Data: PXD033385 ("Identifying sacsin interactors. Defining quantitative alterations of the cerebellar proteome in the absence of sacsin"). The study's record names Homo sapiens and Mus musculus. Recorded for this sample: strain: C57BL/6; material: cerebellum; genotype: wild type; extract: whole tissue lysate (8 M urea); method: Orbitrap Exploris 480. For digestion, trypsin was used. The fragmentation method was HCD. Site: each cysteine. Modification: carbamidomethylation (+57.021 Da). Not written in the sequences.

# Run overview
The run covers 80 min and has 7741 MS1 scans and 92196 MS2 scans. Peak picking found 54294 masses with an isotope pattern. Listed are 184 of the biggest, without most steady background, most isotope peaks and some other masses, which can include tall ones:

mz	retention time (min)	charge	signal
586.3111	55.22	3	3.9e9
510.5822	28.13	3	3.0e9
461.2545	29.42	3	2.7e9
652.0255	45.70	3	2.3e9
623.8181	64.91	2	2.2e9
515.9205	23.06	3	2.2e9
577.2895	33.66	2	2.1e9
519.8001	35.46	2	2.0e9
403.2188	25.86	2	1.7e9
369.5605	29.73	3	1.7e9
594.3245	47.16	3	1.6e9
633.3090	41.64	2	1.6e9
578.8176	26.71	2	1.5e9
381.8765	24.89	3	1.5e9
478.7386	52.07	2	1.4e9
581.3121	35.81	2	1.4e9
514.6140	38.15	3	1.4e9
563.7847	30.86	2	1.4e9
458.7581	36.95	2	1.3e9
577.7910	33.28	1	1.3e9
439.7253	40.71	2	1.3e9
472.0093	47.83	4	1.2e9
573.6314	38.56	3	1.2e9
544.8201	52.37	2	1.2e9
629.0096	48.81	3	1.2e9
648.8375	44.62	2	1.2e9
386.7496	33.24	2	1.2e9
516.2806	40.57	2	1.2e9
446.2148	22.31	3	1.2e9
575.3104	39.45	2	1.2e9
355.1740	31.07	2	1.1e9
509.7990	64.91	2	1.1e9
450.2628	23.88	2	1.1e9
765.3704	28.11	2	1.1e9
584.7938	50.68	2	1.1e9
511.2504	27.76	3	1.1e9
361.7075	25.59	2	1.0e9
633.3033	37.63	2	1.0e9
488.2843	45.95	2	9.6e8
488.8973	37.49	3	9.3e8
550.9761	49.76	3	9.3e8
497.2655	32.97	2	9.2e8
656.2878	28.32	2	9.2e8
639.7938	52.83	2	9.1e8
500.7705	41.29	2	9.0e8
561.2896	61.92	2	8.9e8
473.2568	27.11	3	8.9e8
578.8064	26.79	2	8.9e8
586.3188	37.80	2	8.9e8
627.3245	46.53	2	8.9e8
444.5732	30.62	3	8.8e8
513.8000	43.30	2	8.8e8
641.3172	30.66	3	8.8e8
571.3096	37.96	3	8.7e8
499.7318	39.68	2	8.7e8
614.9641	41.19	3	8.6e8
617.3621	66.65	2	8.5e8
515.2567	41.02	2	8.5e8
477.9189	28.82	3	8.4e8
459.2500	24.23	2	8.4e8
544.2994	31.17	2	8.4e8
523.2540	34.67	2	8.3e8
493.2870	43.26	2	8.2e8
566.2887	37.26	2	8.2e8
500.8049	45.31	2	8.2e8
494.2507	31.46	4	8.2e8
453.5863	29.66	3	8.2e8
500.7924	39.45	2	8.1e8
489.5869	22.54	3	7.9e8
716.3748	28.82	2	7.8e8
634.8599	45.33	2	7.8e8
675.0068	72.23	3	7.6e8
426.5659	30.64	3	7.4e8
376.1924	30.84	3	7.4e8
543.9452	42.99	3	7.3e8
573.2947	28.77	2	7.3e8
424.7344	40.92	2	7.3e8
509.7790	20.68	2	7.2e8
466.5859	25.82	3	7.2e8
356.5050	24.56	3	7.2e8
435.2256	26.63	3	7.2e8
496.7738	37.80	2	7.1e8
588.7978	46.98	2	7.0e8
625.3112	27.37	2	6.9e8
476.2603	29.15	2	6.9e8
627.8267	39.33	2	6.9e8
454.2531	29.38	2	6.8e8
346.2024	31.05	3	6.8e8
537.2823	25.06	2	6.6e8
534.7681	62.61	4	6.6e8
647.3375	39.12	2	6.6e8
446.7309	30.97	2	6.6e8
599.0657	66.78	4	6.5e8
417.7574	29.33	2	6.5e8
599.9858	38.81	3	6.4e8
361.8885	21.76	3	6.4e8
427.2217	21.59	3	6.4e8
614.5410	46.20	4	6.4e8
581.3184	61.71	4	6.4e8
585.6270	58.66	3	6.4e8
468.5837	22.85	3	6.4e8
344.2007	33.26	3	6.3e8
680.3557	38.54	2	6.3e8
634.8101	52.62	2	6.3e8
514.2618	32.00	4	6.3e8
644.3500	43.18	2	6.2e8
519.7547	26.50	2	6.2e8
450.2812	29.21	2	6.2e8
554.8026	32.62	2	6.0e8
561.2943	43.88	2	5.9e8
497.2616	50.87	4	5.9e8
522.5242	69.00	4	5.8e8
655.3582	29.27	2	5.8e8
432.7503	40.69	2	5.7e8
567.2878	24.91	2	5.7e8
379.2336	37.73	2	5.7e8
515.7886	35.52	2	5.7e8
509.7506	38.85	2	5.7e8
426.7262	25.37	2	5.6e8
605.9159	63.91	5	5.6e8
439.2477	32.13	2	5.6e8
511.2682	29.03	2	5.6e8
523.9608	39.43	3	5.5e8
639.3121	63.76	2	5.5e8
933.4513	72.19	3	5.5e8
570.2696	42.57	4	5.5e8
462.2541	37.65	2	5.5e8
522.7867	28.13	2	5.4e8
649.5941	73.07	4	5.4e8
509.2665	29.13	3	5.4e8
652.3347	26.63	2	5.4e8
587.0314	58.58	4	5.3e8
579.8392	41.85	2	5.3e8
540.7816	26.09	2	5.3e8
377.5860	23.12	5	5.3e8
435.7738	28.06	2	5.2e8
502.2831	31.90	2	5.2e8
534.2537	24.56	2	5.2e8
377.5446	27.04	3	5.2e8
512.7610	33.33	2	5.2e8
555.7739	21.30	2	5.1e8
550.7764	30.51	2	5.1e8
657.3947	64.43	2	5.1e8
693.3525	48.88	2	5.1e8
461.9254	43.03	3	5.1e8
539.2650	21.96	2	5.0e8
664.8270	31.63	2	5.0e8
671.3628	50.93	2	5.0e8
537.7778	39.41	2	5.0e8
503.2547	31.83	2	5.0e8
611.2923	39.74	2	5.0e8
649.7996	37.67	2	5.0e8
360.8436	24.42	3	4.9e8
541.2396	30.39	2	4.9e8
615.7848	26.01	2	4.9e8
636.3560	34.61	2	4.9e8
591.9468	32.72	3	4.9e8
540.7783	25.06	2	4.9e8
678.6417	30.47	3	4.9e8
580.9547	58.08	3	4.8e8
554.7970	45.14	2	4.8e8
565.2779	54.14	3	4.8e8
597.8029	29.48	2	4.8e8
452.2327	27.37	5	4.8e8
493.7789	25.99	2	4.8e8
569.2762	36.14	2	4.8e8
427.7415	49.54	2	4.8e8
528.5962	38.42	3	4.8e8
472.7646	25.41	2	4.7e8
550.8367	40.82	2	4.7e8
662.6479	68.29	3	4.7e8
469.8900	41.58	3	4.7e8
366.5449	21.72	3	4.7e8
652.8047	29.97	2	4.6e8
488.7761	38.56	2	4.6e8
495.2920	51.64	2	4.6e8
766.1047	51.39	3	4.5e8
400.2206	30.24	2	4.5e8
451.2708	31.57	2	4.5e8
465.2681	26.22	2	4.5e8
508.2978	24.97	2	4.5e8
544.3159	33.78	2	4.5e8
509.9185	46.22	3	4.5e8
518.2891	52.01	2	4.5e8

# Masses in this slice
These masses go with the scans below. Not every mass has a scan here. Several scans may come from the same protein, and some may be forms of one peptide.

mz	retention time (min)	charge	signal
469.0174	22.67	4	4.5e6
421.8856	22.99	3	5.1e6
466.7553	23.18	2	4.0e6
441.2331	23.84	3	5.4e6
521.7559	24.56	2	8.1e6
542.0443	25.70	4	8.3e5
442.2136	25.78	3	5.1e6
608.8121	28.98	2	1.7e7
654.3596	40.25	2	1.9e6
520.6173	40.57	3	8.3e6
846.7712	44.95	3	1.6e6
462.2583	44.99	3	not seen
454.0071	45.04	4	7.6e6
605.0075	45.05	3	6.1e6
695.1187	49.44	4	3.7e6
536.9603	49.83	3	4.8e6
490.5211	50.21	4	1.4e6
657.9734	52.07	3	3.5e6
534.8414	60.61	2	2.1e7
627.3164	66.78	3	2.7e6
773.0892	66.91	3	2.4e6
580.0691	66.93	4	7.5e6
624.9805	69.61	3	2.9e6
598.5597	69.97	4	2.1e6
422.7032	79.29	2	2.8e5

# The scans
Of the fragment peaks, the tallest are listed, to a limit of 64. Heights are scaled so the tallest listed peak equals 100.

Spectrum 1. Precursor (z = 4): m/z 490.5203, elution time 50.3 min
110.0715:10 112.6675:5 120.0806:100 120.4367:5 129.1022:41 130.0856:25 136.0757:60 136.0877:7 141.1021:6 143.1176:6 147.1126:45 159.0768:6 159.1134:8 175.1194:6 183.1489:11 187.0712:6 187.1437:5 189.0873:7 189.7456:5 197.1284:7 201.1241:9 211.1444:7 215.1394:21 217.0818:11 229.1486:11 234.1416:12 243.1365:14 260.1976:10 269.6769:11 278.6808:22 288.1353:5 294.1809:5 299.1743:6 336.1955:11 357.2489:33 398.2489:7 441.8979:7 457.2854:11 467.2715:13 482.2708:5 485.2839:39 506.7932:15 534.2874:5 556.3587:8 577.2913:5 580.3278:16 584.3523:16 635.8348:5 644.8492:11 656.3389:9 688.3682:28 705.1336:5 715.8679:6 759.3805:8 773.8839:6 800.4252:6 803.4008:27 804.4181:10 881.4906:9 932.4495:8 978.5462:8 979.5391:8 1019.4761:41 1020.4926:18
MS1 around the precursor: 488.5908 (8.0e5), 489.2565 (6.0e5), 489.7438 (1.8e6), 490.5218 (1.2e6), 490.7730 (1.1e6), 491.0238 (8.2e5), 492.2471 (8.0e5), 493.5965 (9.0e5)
Assignment: IRQSVSEFAERLADPIK [confident, 99%]
Identified fragments: 120.0806 [imm. F], 129.1022 [y1-H2O], 130.0856 [y1-NH3], 147.1126 [y1], 159.0768 [internal AD-CO], 183.1489 [internal PI-CO], 187.0712 [internal AD], 189.0873 [internal SE-CO], 211.1444 [internal PI], 217.0818 [internal SE], 234.1416 [b4-H2O++], 260.1976 [y2], 336.1955 [b6++], 357.2489 [y3], 398.2489 [b3], 457.2854 [a4], 467.2715 [b4-H2O], 485.2839 [b4], 506.7932 [y9++], 556.3587 [a5], 580.3278 [y10++], 584.3523 [b5], 644.8492 [y11++], 688.3682 [y12++], 800.4252 [b7]

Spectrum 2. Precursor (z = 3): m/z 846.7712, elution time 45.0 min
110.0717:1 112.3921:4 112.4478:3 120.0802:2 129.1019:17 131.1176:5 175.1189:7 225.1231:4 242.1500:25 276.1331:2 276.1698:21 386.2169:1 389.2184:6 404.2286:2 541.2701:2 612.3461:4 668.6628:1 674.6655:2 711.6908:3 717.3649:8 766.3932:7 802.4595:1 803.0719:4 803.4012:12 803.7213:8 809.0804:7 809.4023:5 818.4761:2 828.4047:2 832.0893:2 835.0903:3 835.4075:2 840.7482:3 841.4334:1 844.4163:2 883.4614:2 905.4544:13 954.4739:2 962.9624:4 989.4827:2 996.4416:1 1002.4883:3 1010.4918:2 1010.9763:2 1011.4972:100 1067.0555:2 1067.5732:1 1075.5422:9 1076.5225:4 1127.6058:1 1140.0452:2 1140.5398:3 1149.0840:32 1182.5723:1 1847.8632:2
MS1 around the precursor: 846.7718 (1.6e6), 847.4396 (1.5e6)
Assignment: IQFKPDDGTTPDRIAQITGPPDR [confident, 99%]
Identified fragments: 120.0802 [imm. F], 175.1189 [y1], 225.1231 [b2-NH3], 242.1500 [b2], 276.1331 [internal QF], 276.1698 [internal FK], 389.2184 [b3], 404.2286 [internal QFK], 541.2701 [y5], 612.3461 [y11++], 717.3649 [y20+++], 844.4163 [b7], 883.4614 [y8], 905.4544 [y17++], 962.9624 [y18++], 1002.4883 [b9], 1011.4972 [y19++], 1067.5732 [y10], 1075.5422 [y20++], 1149.0840 [y21++]

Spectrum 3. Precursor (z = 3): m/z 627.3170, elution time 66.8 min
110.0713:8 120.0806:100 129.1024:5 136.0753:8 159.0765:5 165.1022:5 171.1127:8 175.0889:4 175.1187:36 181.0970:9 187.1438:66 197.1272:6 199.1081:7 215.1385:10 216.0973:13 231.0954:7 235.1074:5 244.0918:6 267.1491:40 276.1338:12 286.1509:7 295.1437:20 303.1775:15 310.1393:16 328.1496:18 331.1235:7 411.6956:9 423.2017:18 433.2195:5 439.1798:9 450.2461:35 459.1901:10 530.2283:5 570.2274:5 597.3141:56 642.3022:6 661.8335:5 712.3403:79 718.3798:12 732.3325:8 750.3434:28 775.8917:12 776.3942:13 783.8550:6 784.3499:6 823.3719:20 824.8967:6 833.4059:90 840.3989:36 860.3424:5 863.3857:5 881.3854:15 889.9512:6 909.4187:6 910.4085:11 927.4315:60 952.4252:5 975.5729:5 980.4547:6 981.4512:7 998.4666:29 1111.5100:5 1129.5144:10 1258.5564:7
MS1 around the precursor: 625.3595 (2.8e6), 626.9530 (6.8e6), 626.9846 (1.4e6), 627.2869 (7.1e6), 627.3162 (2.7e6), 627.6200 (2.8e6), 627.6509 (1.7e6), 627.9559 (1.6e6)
Assignment: TIDDLEERLYSQLER [confident, 99%]
Identified fragments: 136.0753 [imm. Y], 175.1187 [y1], 187.1438 [a2], 197.1272 [b2-H2O], 215.1385 [b2], 286.1509 [y2-H2O], 597.3141 [y9++], 661.8335 [y10++], 718.3798 [y11++], 775.8917 [y12++], 776.3942 [y12++ isotope], 824.8967 [y13-NH3++], 833.4059 [y13++], 889.9512 [y14++]
Probable co-eluting peptide: FFQPTEMASQDFFQR, charge 3, m/z 626.95; its peaks: 295.1437 [b2], 303.1775 [y2], 423.2017 [b3], 450.2461 [y3], 712.3403 [y5], 750.3434 [b6], 840.3989 [y6], 881.3854 [b7], 927.4315 [y7], 952.4252 [b8], 998.4666 [y8], 1129.5144 [y9], 1258.5564 [y10]

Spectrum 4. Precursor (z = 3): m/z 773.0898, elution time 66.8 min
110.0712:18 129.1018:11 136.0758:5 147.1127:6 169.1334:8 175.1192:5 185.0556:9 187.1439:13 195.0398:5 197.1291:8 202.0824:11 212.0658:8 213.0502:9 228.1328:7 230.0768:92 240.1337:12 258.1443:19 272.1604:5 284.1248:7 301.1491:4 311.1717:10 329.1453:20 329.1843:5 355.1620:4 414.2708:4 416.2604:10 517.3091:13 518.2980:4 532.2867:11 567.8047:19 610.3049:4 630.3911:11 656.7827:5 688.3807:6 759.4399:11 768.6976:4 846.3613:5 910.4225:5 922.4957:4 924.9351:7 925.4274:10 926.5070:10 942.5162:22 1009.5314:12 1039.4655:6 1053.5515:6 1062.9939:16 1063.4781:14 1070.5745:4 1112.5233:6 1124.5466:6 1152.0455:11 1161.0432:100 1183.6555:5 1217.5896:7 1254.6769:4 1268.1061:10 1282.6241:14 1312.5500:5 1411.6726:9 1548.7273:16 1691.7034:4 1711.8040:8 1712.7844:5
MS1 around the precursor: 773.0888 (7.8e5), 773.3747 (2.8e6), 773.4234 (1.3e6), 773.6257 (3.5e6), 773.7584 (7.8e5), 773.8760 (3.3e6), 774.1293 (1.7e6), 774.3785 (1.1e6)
Assignment: TGLAFHSVIHAIQPELVDLEK [fairly confident, 90%]
Identified fragments: 110.0712 [imm. H], 129.1018 [y1-H2O], 147.1127 [y1], 258.1443 [y2-H2O], 272.1604 [b3], 532.2867 [b10++], 567.8047 [b11++], 688.3807 [b13++], 926.5070 [b9], 942.5162 [y8], 1053.5515 [y9-NH3], 1070.5745 [y9], 1183.6555 [y10]

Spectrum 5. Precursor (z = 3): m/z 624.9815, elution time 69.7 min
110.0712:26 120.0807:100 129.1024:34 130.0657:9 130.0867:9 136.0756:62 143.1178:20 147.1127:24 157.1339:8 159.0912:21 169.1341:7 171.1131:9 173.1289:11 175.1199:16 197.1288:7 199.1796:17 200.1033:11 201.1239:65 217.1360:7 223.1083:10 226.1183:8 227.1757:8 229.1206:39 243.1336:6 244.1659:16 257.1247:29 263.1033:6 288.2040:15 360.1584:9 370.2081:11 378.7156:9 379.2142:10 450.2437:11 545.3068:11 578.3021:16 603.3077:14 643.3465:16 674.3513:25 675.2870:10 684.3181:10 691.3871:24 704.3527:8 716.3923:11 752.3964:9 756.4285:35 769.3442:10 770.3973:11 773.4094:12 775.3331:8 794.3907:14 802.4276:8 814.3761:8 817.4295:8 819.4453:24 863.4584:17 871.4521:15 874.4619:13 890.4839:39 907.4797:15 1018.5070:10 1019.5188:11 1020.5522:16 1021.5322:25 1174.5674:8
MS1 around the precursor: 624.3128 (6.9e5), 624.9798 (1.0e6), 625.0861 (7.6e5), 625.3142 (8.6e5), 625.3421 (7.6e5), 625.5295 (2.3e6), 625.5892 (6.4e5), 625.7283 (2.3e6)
Assignment: NPETPTELQFIEADLR [fairly confident, 90%]
Identified fragments: 120.0807 [imm. F], 175.1199 [y1], 229.1206 [y4-NH3++], 288.2040 [y2], 603.3077 [y5], 716.3923 [y6], 769.3442 [b7], 863.4584 [y7], 871.4521 [y15-NH3++]

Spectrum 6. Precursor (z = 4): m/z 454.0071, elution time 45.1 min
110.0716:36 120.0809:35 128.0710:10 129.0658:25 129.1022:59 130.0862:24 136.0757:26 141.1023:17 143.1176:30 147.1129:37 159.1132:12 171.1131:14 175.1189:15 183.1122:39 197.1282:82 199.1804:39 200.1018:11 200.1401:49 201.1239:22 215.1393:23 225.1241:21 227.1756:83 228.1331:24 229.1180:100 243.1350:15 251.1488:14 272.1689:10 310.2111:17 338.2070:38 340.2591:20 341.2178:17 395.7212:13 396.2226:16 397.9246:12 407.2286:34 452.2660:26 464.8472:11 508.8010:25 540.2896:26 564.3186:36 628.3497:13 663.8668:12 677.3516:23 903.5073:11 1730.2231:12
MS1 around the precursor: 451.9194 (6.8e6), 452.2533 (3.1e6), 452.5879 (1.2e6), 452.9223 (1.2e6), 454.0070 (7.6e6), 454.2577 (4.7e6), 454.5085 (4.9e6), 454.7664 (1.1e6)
Assignment: NLLEAQQLLLHHQQK [confident, 99%]
Identified fragments: 110.0716 [imm. H], 129.1022 [y1-H2O], 130.0862 [y1-NH3], 147.1129 [y1], 200.1401 [a2], 228.1331 [b2], 340.2591 [internal LLL], 341.2178 [b3], 395.7212 [y6++], 452.2660 [y7++], 508.8010 [y8++], 540.2896 [y4], 564.3186 [y9-NH3++], 628.3497 [b11-H2O++], 663.8668 [y11-NH3++], 677.3516 [y5], 903.5073 [y7]

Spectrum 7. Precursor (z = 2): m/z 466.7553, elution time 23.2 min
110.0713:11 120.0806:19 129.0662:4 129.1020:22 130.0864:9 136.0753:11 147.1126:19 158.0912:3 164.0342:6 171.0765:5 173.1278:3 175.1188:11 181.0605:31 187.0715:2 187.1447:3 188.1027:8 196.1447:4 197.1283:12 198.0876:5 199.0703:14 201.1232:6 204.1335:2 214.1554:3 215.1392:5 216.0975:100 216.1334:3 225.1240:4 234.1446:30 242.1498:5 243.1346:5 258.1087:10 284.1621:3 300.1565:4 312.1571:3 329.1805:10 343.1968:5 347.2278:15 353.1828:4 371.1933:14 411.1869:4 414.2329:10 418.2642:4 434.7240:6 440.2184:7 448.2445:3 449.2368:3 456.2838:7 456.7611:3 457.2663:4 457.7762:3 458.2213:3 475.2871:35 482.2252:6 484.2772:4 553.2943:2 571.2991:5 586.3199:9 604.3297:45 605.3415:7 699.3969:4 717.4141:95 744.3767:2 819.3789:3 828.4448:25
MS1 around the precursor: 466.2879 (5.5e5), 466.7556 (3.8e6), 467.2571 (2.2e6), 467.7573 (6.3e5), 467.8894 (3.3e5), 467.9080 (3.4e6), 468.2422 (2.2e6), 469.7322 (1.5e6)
Assignment: SQLEGALSK [confident, 99%]
Identified fragments: 129.0662 [internal GA], 129.1020 [y1-H2O], 130.0864 [y1-NH3], 147.1126 [y1], 187.0715 [internal EG], 188.1027 [a2], 198.0876 [b2-H2O], 199.0703 [b2-NH3], 201.1232 [y4-NH3++], 214.1554 [internal QL-CO], 215.1392 [internal LE-CO], 216.0975 [b2], 216.1334 [y2-H2O], 225.1240 [internal LE-H2O], 234.1446 [y2], 242.1498 [internal QL], 243.1346 [internal LE], 258.1087 [internal EGA], 300.1565 [internal LEG], 312.1571 [b3-NH3], 329.1805 [b3], 347.2278 [y3], 353.1828 [internal QLE-H2O], 371.1933 [internal QLE], 414.2329 [y8-H2O++], 418.2642 [y4], 458.2213 [b4], 475.2871 [y5], 586.3199 [y6-H2O], 604.3297 [y6], 699.3969 [y7-H2O], 717.4141 [y7], 828.4448 [y8-NH3]

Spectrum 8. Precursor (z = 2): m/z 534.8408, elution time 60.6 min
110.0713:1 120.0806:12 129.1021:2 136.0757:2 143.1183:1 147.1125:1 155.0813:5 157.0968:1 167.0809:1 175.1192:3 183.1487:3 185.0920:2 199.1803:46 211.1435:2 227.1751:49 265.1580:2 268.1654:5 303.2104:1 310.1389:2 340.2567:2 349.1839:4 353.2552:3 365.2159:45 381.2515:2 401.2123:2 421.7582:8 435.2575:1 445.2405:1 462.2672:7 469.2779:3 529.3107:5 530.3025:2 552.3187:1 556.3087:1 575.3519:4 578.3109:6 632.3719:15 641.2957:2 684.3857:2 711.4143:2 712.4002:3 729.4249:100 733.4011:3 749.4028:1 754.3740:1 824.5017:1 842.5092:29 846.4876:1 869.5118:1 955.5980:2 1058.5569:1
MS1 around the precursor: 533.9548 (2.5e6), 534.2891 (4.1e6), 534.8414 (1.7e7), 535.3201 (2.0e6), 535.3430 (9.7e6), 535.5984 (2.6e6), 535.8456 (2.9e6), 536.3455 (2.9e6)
Assignment: LILPGLISSR [confident, 99%]
Identified fragments: 155.0813 [internal PG], 175.1192 [y1], 199.1803 [a2], 227.1751 [b2], 268.1654 [internal LPG], 340.2567 [b3], 349.1839 [y3], 365.2159 [y7++], 381.2515 [internal ILPG], 421.7582 [y8++], 445.2405 [y4-NH3], 462.2672 [y4], 575.3519 [y5], 632.3719 [y6], 711.4143 [y7-H2O], 712.4002 [y7-NH3], 729.4249 [y7], 824.5017 [y8-H2O], 842.5092 [y8], 955.5980 [y9]
Probable co-eluting peptide: IPSFPPDLGFPERK, charge 3, m/z 533.95; its peaks: 147.1125 [y1], 211.1435 [b2], 529.3107 [y4], 733.4011 [y6], 754.3740 [b7], 846.4876 [y7], 1058.5569 [y9]

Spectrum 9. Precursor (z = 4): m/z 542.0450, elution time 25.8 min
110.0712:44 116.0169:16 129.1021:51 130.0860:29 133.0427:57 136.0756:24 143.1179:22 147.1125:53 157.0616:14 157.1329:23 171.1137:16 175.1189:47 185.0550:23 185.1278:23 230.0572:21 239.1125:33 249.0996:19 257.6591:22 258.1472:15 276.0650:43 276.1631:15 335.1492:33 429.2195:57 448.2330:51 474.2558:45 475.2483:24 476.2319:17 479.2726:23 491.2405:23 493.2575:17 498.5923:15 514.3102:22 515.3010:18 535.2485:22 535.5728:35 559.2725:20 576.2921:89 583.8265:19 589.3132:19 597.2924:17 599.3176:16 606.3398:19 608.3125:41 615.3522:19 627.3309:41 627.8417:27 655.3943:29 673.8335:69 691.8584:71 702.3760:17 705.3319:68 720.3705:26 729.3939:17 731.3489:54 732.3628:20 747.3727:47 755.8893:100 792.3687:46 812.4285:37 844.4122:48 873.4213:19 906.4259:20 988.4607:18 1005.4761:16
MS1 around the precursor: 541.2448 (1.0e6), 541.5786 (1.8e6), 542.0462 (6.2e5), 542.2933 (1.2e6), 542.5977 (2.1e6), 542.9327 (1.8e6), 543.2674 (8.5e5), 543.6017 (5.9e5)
Assignment: RSQGIIQESHTQRDLLQR [fairly confident, 90%]
Identified fragments: 110.0712 [imm. H], 175.1189 [y1], 429.2195 [b4], 448.2330 [b8-NH3++], 515.3010 [y8++], 583.8265 [y9++], 627.3309 [y10++], 655.3943 [b6], 691.8584 [y11++], 747.3727 [y12-NH3++], 755.8893 [y12++], 812.4285 [y13++]
Probable co-eluting peptide: QHLNLNNSEQLCR, charge 3, m/z 542.60; its peaks: 335.1492 [y2], 576.2921 [y4], 606.3398 [b5], 705.3319 [y5], 792.3687 [y6]

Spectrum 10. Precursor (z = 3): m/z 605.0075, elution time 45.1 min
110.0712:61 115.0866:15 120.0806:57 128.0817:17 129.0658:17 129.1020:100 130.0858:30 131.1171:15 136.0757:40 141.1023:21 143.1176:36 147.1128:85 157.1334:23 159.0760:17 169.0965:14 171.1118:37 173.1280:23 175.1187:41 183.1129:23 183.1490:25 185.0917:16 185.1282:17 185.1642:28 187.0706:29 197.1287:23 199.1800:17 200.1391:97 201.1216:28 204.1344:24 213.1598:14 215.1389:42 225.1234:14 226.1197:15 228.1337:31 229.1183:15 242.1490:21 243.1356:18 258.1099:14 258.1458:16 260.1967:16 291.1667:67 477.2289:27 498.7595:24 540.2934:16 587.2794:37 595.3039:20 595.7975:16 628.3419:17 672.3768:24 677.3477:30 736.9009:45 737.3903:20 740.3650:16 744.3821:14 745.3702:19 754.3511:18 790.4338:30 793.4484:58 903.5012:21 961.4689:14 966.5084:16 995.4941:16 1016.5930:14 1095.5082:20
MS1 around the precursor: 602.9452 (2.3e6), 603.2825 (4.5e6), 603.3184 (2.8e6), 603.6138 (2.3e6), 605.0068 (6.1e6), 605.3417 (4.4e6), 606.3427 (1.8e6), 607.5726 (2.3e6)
The same neutral mass as scan 6, in a different charge state and at about the same time. The peaks in common include that scan's b2, y1, y4, y5 and y7.
Assignment: NLLEAQQLLLHHQQK [confident, 99%]
Identified fragments: 110.0712 [imm. H], 129.1020 [y1-H2O], 130.0858 [y1-NH3], 147.1128 [y1], 200.1391 [a2], 228.1337 [b2], 258.1458 [y2-NH3], 540.2934 [y4], 628.3419 [y10-NH3++], 672.3768 [y11++], 677.3477 [y5], 736.9009 [y12++], 790.4338 [y6], 793.4484 [y13++], 903.5012 [y7], 1016.5930 [y8]

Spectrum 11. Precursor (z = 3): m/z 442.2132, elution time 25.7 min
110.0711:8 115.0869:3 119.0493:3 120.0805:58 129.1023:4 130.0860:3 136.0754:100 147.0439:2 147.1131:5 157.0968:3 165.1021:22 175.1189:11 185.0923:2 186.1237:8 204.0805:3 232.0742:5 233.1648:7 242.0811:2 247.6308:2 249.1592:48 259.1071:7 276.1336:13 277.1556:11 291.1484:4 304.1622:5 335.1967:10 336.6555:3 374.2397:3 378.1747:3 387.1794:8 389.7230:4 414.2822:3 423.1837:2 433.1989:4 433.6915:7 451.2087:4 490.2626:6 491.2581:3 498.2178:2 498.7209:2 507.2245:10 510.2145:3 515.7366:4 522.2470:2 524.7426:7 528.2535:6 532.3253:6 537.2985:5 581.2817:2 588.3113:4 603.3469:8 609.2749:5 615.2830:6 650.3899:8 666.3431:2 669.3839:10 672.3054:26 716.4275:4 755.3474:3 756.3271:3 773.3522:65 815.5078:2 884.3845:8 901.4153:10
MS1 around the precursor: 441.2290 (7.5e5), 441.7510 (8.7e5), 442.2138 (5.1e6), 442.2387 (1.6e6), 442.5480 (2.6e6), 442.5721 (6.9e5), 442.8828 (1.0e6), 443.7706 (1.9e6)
Assignment: YLFQTGSSHER [confident, 99%]
Identified fragments: 110.0711 [imm. H], 120.0805 [imm. F], 136.0754 [imm. Y], 175.1189 [y1], 249.1592 [a2], 276.1336 [internal FQ], 277.1556 [b2], 304.1622 [y2], 336.6555 [y6++], 378.1747 [y7-H2O++], 387.1794 [y7++], 451.2087 [y8++], 515.7366 [y9-H2O++], 524.7426 [y9++], 528.2535 [y4], 581.2817 [y10++], 615.2830 [y5], 672.3054 [y6], 755.3474 [y7-H2O], 756.3271 [y7-NH3], 773.3522 [y7], 884.3845 [y8-NH3], 901.4153 [y8]
Probable co-eluting peptide: SPGHMVILNQTK, charge 3, m/z 442.24; its peaks: 147.1131 [y1], 185.0923 [b2], 490.2626 [y4], 510.2145 [b5], 603.3469 [y5], 716.4275 [y6]

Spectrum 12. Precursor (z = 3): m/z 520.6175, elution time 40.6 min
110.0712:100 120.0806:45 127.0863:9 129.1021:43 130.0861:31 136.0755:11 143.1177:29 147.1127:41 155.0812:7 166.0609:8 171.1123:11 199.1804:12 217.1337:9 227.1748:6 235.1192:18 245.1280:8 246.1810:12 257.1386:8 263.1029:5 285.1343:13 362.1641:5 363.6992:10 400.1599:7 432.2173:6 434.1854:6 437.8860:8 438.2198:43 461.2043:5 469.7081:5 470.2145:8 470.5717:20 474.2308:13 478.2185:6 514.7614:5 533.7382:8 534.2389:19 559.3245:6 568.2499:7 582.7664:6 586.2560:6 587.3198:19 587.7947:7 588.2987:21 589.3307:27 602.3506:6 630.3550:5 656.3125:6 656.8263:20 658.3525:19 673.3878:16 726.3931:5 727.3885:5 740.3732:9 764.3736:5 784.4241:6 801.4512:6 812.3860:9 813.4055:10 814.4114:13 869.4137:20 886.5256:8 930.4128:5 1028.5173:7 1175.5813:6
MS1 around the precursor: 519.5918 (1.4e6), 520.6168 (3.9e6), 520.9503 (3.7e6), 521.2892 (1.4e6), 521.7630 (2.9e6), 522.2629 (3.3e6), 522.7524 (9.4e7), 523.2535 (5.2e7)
Assignment: RTESIATQAENLVK [confident, 99%]
Identified fragments: 129.1021 [y1-H2O], 130.0861 [y1-NH3], 147.1127 [y1], 246.1810 [y2], 474.2308 [b4], 587.3198 [b5], 602.3506 [y5], 630.3550 [a6], 658.3525 [b6], 673.3878 [y6], 784.4241 [y7-NH3], 801.4512 [y7]

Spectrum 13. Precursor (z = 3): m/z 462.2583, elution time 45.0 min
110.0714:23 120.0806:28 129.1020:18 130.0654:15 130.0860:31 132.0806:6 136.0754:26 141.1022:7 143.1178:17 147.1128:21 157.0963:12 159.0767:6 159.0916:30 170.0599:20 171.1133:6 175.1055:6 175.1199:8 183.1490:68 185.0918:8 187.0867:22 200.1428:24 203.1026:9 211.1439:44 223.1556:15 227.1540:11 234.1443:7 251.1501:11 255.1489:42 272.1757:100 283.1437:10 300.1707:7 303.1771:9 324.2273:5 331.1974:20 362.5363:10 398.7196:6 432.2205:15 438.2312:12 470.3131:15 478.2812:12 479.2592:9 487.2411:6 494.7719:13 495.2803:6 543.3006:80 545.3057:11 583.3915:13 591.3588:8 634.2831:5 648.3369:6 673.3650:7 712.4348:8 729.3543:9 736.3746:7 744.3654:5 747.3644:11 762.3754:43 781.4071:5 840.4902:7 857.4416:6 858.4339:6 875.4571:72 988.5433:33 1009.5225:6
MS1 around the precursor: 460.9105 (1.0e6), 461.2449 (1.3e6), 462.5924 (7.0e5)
Assignment: WIPLINERTDK [confident, 99%]
Identified fragments: 129.1020 [y1-H2O], 130.0860 [y1-NH3], 147.1128 [y1], 159.0916 [imm. W], 183.1490 [internal IP-CO], 211.1439 [internal IP], 272.1757 [a2], 300.1707 [b2], 324.2273 [internal IPL], 362.5363 [y9+++], 438.2312 [y7++], 494.7719 [y8++], 543.3006 [y9++], 648.3369 [y5], 744.3654 [y6-H2O], 762.3754 [y6], 857.4416 [y7-H2O], 858.4339 [y7-NH3], 875.4571 [y7], 988.5433 [y8]

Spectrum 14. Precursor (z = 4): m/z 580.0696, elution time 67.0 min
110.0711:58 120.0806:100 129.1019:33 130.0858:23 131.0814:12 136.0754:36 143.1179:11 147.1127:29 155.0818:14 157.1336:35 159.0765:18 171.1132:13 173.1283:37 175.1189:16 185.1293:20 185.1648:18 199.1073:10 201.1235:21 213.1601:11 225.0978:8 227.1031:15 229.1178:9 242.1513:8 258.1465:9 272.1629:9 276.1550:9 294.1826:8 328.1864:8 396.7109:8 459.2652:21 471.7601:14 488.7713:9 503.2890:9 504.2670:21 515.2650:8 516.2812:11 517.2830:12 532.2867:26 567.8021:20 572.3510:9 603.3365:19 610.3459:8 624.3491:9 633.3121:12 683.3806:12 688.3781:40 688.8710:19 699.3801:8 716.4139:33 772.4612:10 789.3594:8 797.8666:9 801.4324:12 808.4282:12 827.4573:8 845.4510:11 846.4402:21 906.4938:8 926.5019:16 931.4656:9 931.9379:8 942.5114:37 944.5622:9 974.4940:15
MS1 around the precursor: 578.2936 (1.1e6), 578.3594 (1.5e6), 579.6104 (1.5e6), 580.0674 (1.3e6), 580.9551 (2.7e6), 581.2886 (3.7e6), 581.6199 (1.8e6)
Same neutral mass as scan 4, at another charge and at about the same time. The peaks in common include scan 4's b3, b9, b10++, b11++, b13++, y1 and y8.
Assignment: TGLAFHSVIHAIQPELVDLEK [confident, 99%]
Identified fragments: 110.0711 [imm. H], 120.0806 [imm. F], 129.1019 [y1-H2O], 130.0858 [y1-NH3], 131.0814 [a2], 143.1179 [internal GL-CO], 147.1127 [y1], 157.1336 [internal LA-CO], 159.0765 [b2], 171.1132 [internal GL], 185.1293 [internal LA], 185.1648 [internal VI-CO], 199.1073 [internal PE-CO], 201.1235 [internal DL-CO], 213.1601 [internal VI], 225.0978 [internal HS], 227.1031 [internal PE], 229.1178 [internal DL], 242.1513 [internal IQ], 258.1465 [y2-H2O], 272.1629 [b3], 276.1550 [y2], 328.1864 [internal LVD], 471.7601 [y8++], 504.2670 [y4], 532.2867 [b10++], 567.8021 [b11++], 603.3365 [y5], 624.3491 [b12++], 688.3781 [b13++], 716.4139 [y6], 801.4324 [b15++], 827.4573 [y7-H2O], 845.4510 [y7], 926.5019 [b9], 942.5114 [y8]

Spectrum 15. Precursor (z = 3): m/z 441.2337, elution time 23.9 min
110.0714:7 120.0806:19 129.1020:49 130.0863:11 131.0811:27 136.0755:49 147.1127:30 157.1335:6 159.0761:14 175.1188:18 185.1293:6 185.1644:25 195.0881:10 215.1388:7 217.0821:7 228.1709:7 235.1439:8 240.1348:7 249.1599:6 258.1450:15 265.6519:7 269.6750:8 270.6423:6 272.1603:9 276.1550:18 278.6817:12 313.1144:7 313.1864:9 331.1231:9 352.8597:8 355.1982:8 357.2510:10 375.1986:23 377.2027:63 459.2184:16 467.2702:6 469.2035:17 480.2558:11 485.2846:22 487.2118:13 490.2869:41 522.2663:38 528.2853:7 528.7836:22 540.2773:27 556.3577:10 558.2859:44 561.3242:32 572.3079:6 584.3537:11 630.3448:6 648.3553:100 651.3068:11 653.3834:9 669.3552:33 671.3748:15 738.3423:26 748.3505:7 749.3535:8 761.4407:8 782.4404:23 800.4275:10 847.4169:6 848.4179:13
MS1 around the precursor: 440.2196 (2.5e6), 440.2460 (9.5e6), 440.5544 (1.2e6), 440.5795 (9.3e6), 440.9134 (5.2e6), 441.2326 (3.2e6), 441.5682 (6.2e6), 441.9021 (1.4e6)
Compared with scan 1, this peptide measures about 637.37 Da lighter. Shared peaks include that scan's b4, b5 and b7.
Assignment: IRQSVSEFAER [confident, 99%]
Identified fragments: 120.0806 [imm. F], 175.1188 [y1], 375.1986 [y3], 467.2702 [b4-H2O], 485.2846 [b4], 522.2663 [y4], 556.3577 [a5], 584.3537 [b5], 651.3068 [y5], 671.3748 [b6], 738.3423 [y6], 800.4275 [b7]
Probable co-eluting peptide: VKGDGTISAITEK, charge 3, m/z 440.25; its peaks: 147.1127 [y1], 228.1709 [b2], 276.1550 [y2], 377.2027 [y3], 490.2869 [y4], 558.2859 [b6], 561.3242 [y5], 648.3553 [y6], 761.4407 [y7]

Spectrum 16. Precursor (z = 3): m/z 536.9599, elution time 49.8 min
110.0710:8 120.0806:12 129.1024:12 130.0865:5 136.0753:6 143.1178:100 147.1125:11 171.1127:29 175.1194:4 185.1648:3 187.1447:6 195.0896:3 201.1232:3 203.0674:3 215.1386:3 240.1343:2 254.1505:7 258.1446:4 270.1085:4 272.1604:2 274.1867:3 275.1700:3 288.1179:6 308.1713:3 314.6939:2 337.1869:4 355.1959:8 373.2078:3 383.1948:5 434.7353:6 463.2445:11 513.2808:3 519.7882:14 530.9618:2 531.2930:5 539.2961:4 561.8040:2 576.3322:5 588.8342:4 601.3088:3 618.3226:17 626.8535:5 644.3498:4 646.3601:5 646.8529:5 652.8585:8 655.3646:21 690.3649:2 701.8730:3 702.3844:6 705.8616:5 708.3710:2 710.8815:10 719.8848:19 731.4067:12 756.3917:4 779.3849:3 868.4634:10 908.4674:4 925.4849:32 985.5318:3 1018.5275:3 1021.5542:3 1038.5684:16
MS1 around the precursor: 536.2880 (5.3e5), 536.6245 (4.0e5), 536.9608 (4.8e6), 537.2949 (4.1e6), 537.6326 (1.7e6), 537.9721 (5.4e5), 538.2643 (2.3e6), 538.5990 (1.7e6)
Assignment: GLEGTILGHLSQQQK [confident, 99%]
Identified fragments: 110.0710 [imm. H], 129.1024 [y1-H2O], 130.0865 [y1-NH3], 143.1178 [a2], 147.1125 [y1], 171.1127 [b2], 187.1447 [internal TI-CO], 195.0896 [internal GH], 201.1232 [internal LS], 215.1386 [internal TI], 258.1446 [y2-NH3], 270.1085 [internal EGT-H2O], 272.1604 [a3], 275.1700 [y2], 288.1179 [internal EGT], 308.1713 [internal LGH], 434.7353 [y7++], 463.2445 [y8++], 513.2808 [y4-H2O], 519.7882 [y9++], 530.9618 [precursor-H2O+++], 531.2930 [y4], 576.3322 [y10++], 618.3226 [y5], 626.8535 [y11++], 646.3601 [y12-H2O++], 646.8529 [y12-NH3++], 655.3646 [y12++], 710.8815 [y13-H2O++], 719.8848 [y13++], 731.4067 [y6], 868.4634 [y7], 925.4849 [y8], 1038.5684 [y9]

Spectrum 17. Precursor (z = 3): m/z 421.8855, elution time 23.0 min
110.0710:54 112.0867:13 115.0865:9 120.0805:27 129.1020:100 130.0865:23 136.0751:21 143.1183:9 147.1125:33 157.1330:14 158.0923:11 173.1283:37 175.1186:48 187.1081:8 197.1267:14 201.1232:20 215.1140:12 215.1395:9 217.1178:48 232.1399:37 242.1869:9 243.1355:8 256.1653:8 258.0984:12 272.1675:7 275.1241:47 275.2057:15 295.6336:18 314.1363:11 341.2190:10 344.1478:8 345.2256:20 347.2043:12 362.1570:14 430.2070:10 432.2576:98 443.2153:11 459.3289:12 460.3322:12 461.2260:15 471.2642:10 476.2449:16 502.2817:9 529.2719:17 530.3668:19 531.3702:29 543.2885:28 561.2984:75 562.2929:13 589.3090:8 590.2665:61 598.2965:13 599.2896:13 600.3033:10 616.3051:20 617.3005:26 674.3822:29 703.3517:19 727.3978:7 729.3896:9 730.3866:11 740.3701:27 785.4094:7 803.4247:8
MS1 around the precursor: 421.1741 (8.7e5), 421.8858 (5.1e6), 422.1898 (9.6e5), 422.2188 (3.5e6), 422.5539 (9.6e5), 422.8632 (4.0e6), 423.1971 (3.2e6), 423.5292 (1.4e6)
Assignment: HHSVELESLGR [confident, 99%]
Identified fragments: 110.0710 [imm. H], 112.0867 [imm. R-NH3], 158.0923 [y1-NH3], 173.1283 [internal SL-CO], 175.1186 [y1], 187.1081 [internal SV], 201.1232 [internal SL], 215.1140 [y2-NH3], 215.1395 [internal EL-CO], 232.1399 [y2], 243.1355 [internal EL], 275.1241 [b2], 295.6336 [b5++], 344.1478 [b3-H2O], 345.2256 [y3], 362.1570 [b3], 432.2576 [y4], 443.2153 [b4-H2O], 461.2260 [b4], 543.2885 [y5-H2O], 561.2984 [y5], 590.2665 [b5], 674.3822 [y6], 703.3517 [b6], 785.4094 [y7-H2O], 803.4247 [y7]

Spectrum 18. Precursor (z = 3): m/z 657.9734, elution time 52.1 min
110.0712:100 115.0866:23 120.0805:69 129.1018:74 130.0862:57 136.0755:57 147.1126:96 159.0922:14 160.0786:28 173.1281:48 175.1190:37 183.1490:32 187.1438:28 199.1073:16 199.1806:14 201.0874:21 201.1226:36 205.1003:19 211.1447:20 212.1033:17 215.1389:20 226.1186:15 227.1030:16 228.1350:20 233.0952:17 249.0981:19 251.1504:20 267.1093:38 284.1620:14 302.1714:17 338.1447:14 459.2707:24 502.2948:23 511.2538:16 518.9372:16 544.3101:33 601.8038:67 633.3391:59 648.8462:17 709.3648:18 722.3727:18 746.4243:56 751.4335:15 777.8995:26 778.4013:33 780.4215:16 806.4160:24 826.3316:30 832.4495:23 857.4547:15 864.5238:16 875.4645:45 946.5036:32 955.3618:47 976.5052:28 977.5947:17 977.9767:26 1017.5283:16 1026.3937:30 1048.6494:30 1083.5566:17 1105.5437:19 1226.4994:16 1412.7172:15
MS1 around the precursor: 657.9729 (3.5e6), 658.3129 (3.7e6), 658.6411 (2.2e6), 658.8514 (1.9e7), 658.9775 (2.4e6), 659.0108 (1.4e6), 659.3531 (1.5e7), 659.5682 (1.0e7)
Assignment: NPGVGNGDDEAAELMQQVK [confident, 99%]
Identified fragments: 129.1018 [y1-H2O], 130.0862 [y1-NH3], 147.1126 [y1], 212.1033 [b2], 502.2948 [y4], 633.3391 [y5], 746.4243 [y6], 826.3316 [b9], 857.4547 [y7-H2O], 875.4645 [y7], 946.5036 [y8], 955.3618 [b10], 1017.5283 [y9], 1026.3937 [b11], 1226.4994 [b13]

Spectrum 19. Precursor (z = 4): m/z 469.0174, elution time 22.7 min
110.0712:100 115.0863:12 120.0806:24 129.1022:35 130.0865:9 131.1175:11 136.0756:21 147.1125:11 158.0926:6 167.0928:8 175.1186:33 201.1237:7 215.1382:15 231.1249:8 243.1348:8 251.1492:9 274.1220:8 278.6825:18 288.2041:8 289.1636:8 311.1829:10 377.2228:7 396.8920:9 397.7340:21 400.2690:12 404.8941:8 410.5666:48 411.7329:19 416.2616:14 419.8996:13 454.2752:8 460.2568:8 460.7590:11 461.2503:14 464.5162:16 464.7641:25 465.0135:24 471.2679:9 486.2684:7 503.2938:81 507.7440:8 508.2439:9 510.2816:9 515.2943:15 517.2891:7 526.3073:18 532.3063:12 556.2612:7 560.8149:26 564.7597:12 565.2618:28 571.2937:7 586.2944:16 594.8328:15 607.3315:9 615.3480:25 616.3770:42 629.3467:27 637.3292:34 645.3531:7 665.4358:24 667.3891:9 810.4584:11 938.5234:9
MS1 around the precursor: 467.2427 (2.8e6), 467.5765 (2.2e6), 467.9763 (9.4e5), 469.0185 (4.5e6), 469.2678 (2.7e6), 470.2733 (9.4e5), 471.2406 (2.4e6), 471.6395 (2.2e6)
Assignment: KRGEITHLQGHLSQLR [confident, 99%]
Identified fragments: 110.0712 [imm. H], 158.0926 [y1-NH3], 175.1186 [y1], 201.1237 [internal LS], 215.1382 [internal IT], 243.1348 [internal EI], 251.1492 [internal HL], 288.2041 [y2], 377.2228 [y6++], 396.8920 [y10+++], 411.7329 [b7++], 416.2616 [y3], 419.8996 [b11+++], 460.7590 [y8-H2O++], 461.2503 [y8-NH3++], 464.5162 [precursor-H2O++++], 464.7641 [precursor-NH3++++], 465.0135 [precursor-NH3++++ isotope], 471.2679 [b4], 486.2684 [y4-NH3], 503.2938 [y4], 526.3073 [y9++], 532.3063 [b9++], 560.8149 [b10++], 594.8328 [y10++], 616.3770 [y5], 629.3467 [b11++], 645.3531 [y11++], 667.3891 [b6-H2O], 810.4584 [y7], 938.5234 [y8]

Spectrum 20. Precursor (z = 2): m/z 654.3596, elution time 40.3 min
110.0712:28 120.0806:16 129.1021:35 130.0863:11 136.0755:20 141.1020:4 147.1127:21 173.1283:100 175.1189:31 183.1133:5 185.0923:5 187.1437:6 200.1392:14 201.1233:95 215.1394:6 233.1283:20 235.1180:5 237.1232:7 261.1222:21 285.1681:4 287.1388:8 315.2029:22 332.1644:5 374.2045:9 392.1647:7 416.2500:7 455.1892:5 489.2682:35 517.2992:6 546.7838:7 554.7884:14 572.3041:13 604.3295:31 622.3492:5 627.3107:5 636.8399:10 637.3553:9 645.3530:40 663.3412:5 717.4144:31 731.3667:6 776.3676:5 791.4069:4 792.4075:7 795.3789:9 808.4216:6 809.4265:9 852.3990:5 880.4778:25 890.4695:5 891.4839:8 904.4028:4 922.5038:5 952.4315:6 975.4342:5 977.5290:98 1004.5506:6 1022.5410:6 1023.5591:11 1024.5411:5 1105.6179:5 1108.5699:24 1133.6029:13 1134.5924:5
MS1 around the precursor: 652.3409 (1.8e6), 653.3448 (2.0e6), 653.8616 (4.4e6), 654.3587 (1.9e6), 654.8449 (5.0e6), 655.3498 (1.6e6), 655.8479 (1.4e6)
Assignment: QRTLYEVLER with an M+1 precursor [leaning, 80%] or something else [doubtful, 20%]
Identified fragments: 136.0755 [imm. Y], 175.1189 [y1], 285.1681 [b2], 287.1388 [y2-NH3], 645.3530 [y5], 791.4069 [b6], 792.4075 [b6 isotope], 808.4216 [y6], 809.4265 [y6 isotope], 890.4695 [b7], 1004.5506 [y8-H2O], 1022.5410 [y8]

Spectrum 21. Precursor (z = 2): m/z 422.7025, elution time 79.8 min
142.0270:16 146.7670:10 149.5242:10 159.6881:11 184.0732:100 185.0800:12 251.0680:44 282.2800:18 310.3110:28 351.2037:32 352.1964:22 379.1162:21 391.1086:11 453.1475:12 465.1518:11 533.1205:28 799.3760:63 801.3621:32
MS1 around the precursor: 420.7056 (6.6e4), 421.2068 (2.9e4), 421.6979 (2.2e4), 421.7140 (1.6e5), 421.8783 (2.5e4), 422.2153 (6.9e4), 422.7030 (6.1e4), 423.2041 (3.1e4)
Assignment: HLTGECK [tentative, 60%] or something else [tentative, 40%]
Identified fragments: 352.1964 [b3]

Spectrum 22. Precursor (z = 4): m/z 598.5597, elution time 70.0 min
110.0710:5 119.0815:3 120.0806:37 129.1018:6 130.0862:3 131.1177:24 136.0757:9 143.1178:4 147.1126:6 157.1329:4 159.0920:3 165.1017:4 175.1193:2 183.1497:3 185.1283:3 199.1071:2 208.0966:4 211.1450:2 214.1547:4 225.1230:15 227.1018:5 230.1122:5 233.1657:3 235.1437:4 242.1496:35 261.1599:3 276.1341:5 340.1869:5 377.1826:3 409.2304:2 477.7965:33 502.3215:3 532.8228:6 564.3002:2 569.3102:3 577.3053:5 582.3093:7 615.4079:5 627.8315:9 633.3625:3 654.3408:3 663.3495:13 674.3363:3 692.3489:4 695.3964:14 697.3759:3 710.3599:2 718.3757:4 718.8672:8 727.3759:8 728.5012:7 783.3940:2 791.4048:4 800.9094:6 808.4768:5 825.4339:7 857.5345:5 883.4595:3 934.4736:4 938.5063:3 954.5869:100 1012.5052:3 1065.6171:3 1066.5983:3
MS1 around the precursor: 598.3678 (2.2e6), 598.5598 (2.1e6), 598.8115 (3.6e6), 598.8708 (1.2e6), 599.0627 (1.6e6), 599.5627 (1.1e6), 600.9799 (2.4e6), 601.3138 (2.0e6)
Assignment: TQFLMAVFQATSQIQQHERK [confident, 99%]
Identified fragments: 110.0710 [imm. H], 120.0806 [imm. F], 129.1018 [y1-H2O], 130.0862 [y1-NH3], 147.1126 [y1], 230.1122 [b2], 340.1869 [y5-H2O++], 377.1826 [b3], 569.3102 [y4], 577.3053 [y9++], 627.8315 [y10++], 654.3408 [y11-H2O++], 663.3495 [y11++], 674.3363 [b6-H2O], 692.3489 [b6], 697.3759 [y5], 718.3757 [y12-H2O++], 718.8672 [y12-NH3++], 727.3759 [y12++], 791.4048 [b7], 800.9094 [y13++], 825.4339 [y6], 938.5063 [y7]
Probable co-eluting peptide: IQPEILELIK, charge 2, m/z 598.37; its peaks: 242.1496 [b2], 502.3215 [y4], 615.4079 [y5], 857.5345 [y7], 954.5869 [y8]

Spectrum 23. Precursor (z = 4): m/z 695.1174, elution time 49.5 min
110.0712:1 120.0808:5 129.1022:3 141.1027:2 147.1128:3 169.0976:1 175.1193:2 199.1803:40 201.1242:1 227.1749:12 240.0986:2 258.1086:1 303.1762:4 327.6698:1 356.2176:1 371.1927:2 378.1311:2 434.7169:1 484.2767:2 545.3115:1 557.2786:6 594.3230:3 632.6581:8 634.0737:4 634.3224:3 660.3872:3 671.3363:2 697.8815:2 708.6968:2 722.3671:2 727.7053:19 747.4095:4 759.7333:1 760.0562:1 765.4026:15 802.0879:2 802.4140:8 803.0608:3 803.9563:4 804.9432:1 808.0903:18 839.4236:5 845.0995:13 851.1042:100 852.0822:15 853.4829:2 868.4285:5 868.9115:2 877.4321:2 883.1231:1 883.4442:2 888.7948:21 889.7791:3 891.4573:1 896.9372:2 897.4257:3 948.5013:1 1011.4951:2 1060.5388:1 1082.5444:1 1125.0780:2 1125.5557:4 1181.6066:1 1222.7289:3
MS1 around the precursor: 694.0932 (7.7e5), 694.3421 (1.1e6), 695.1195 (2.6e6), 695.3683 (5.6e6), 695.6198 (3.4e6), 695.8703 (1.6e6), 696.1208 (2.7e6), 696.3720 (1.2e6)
Assignment: LIEQLGLDDRELVREQTSHLEQR [confident, 99%]
Identified fragments: 110.0712 [imm. H], 175.1193 [y1], 199.1803 [a2], 227.1749 [b2], 240.0986 [internal EQ-H2O], 258.1086 [internal EQ], 303.1762 [y2], 356.2176 [b3], 371.1927 [internal IEQ], 484.2767 [b4], 545.3115 [y4], 594.3230 [y14+++], 632.6581 [y15+++], 708.6968 [y17+++], 727.7053 [y18+++], 765.4026 [y19+++], 808.0903 [y20+++], 851.1042 [y21+++], 888.7948 [y22+++], 948.5013 [y15++], 1082.5444 [y18-NH3++]

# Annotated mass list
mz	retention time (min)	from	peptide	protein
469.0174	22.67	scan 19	KRGEITHLQGHLSQLR	Syne1
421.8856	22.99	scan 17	HHSVELESLGR	Syne1
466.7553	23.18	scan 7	SQLEGALSK	Syne1
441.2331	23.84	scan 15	IRQSVSEFAER	Syne1
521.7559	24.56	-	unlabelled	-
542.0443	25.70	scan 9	RSQGIIQESHTQRDLLQR	Syne1
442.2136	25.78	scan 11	YLFQTGSSHER	Syne1
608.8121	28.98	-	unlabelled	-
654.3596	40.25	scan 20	QRTLYEVLER with an M+1 precursor (uncertain)	Syne1, if the peptide is right
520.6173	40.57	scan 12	RTESIATQAENLVK	Syne1
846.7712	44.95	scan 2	IQFKPDDGTTPDRIAQITGPPDR	Fubp1
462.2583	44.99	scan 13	WIPLINERTDK	Rhot1 (or a close relative)
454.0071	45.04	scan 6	NLLEAQQLLLHHQQK	Syne1
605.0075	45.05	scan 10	NLLEAQQLLLHHQQK	Syne1
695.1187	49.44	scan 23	LIEQLGLDDRELVREQTSHLEQR	Syne1
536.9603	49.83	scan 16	GLEGTILGHLSQQQK	Syne1
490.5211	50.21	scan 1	IRQSVSEFAERLADPIK	Syne1
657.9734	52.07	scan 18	NPGVGNGDDEAAELMQQVK	Mapre1
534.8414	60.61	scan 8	LILPGLISSR	Selenbp2 (or a close relative)
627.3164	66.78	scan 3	TIDDLEERLYSQLER	Tpm3
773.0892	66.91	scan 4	TGLAFHSVIHAIQPELVDLEK	Syne1
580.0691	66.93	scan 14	TGLAFHSVIHAIQPELVDLEK	Syne1
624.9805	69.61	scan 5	NPETPTELQFIEADLR	Syne1
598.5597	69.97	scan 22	TQFLMAVFQATSQIQQHERK	Syne1
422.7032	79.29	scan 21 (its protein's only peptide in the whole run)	HLTGECK (uncertain)	Tssk1b, if the peptide is right (rests on one peptide)

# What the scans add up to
- Scans 1, 4, 5, 6, 7, 9, 10, 11, 12, 14, 15, 16, 17, 19, 22 and 23: 14 peptides of Nesprin-1 (Syne1, Q6ZWR6). These scans cover residues 209-229, 1267-1281, 1353-1363, 1386-1399, 1540-1554, 1562-1578, 1814-1829, 2265-2280, 2368-2378, 3380-3388, 4300-4322, 4454-4473 and 5079-5096 of its 8799 residues. Scan 20 may belong here too.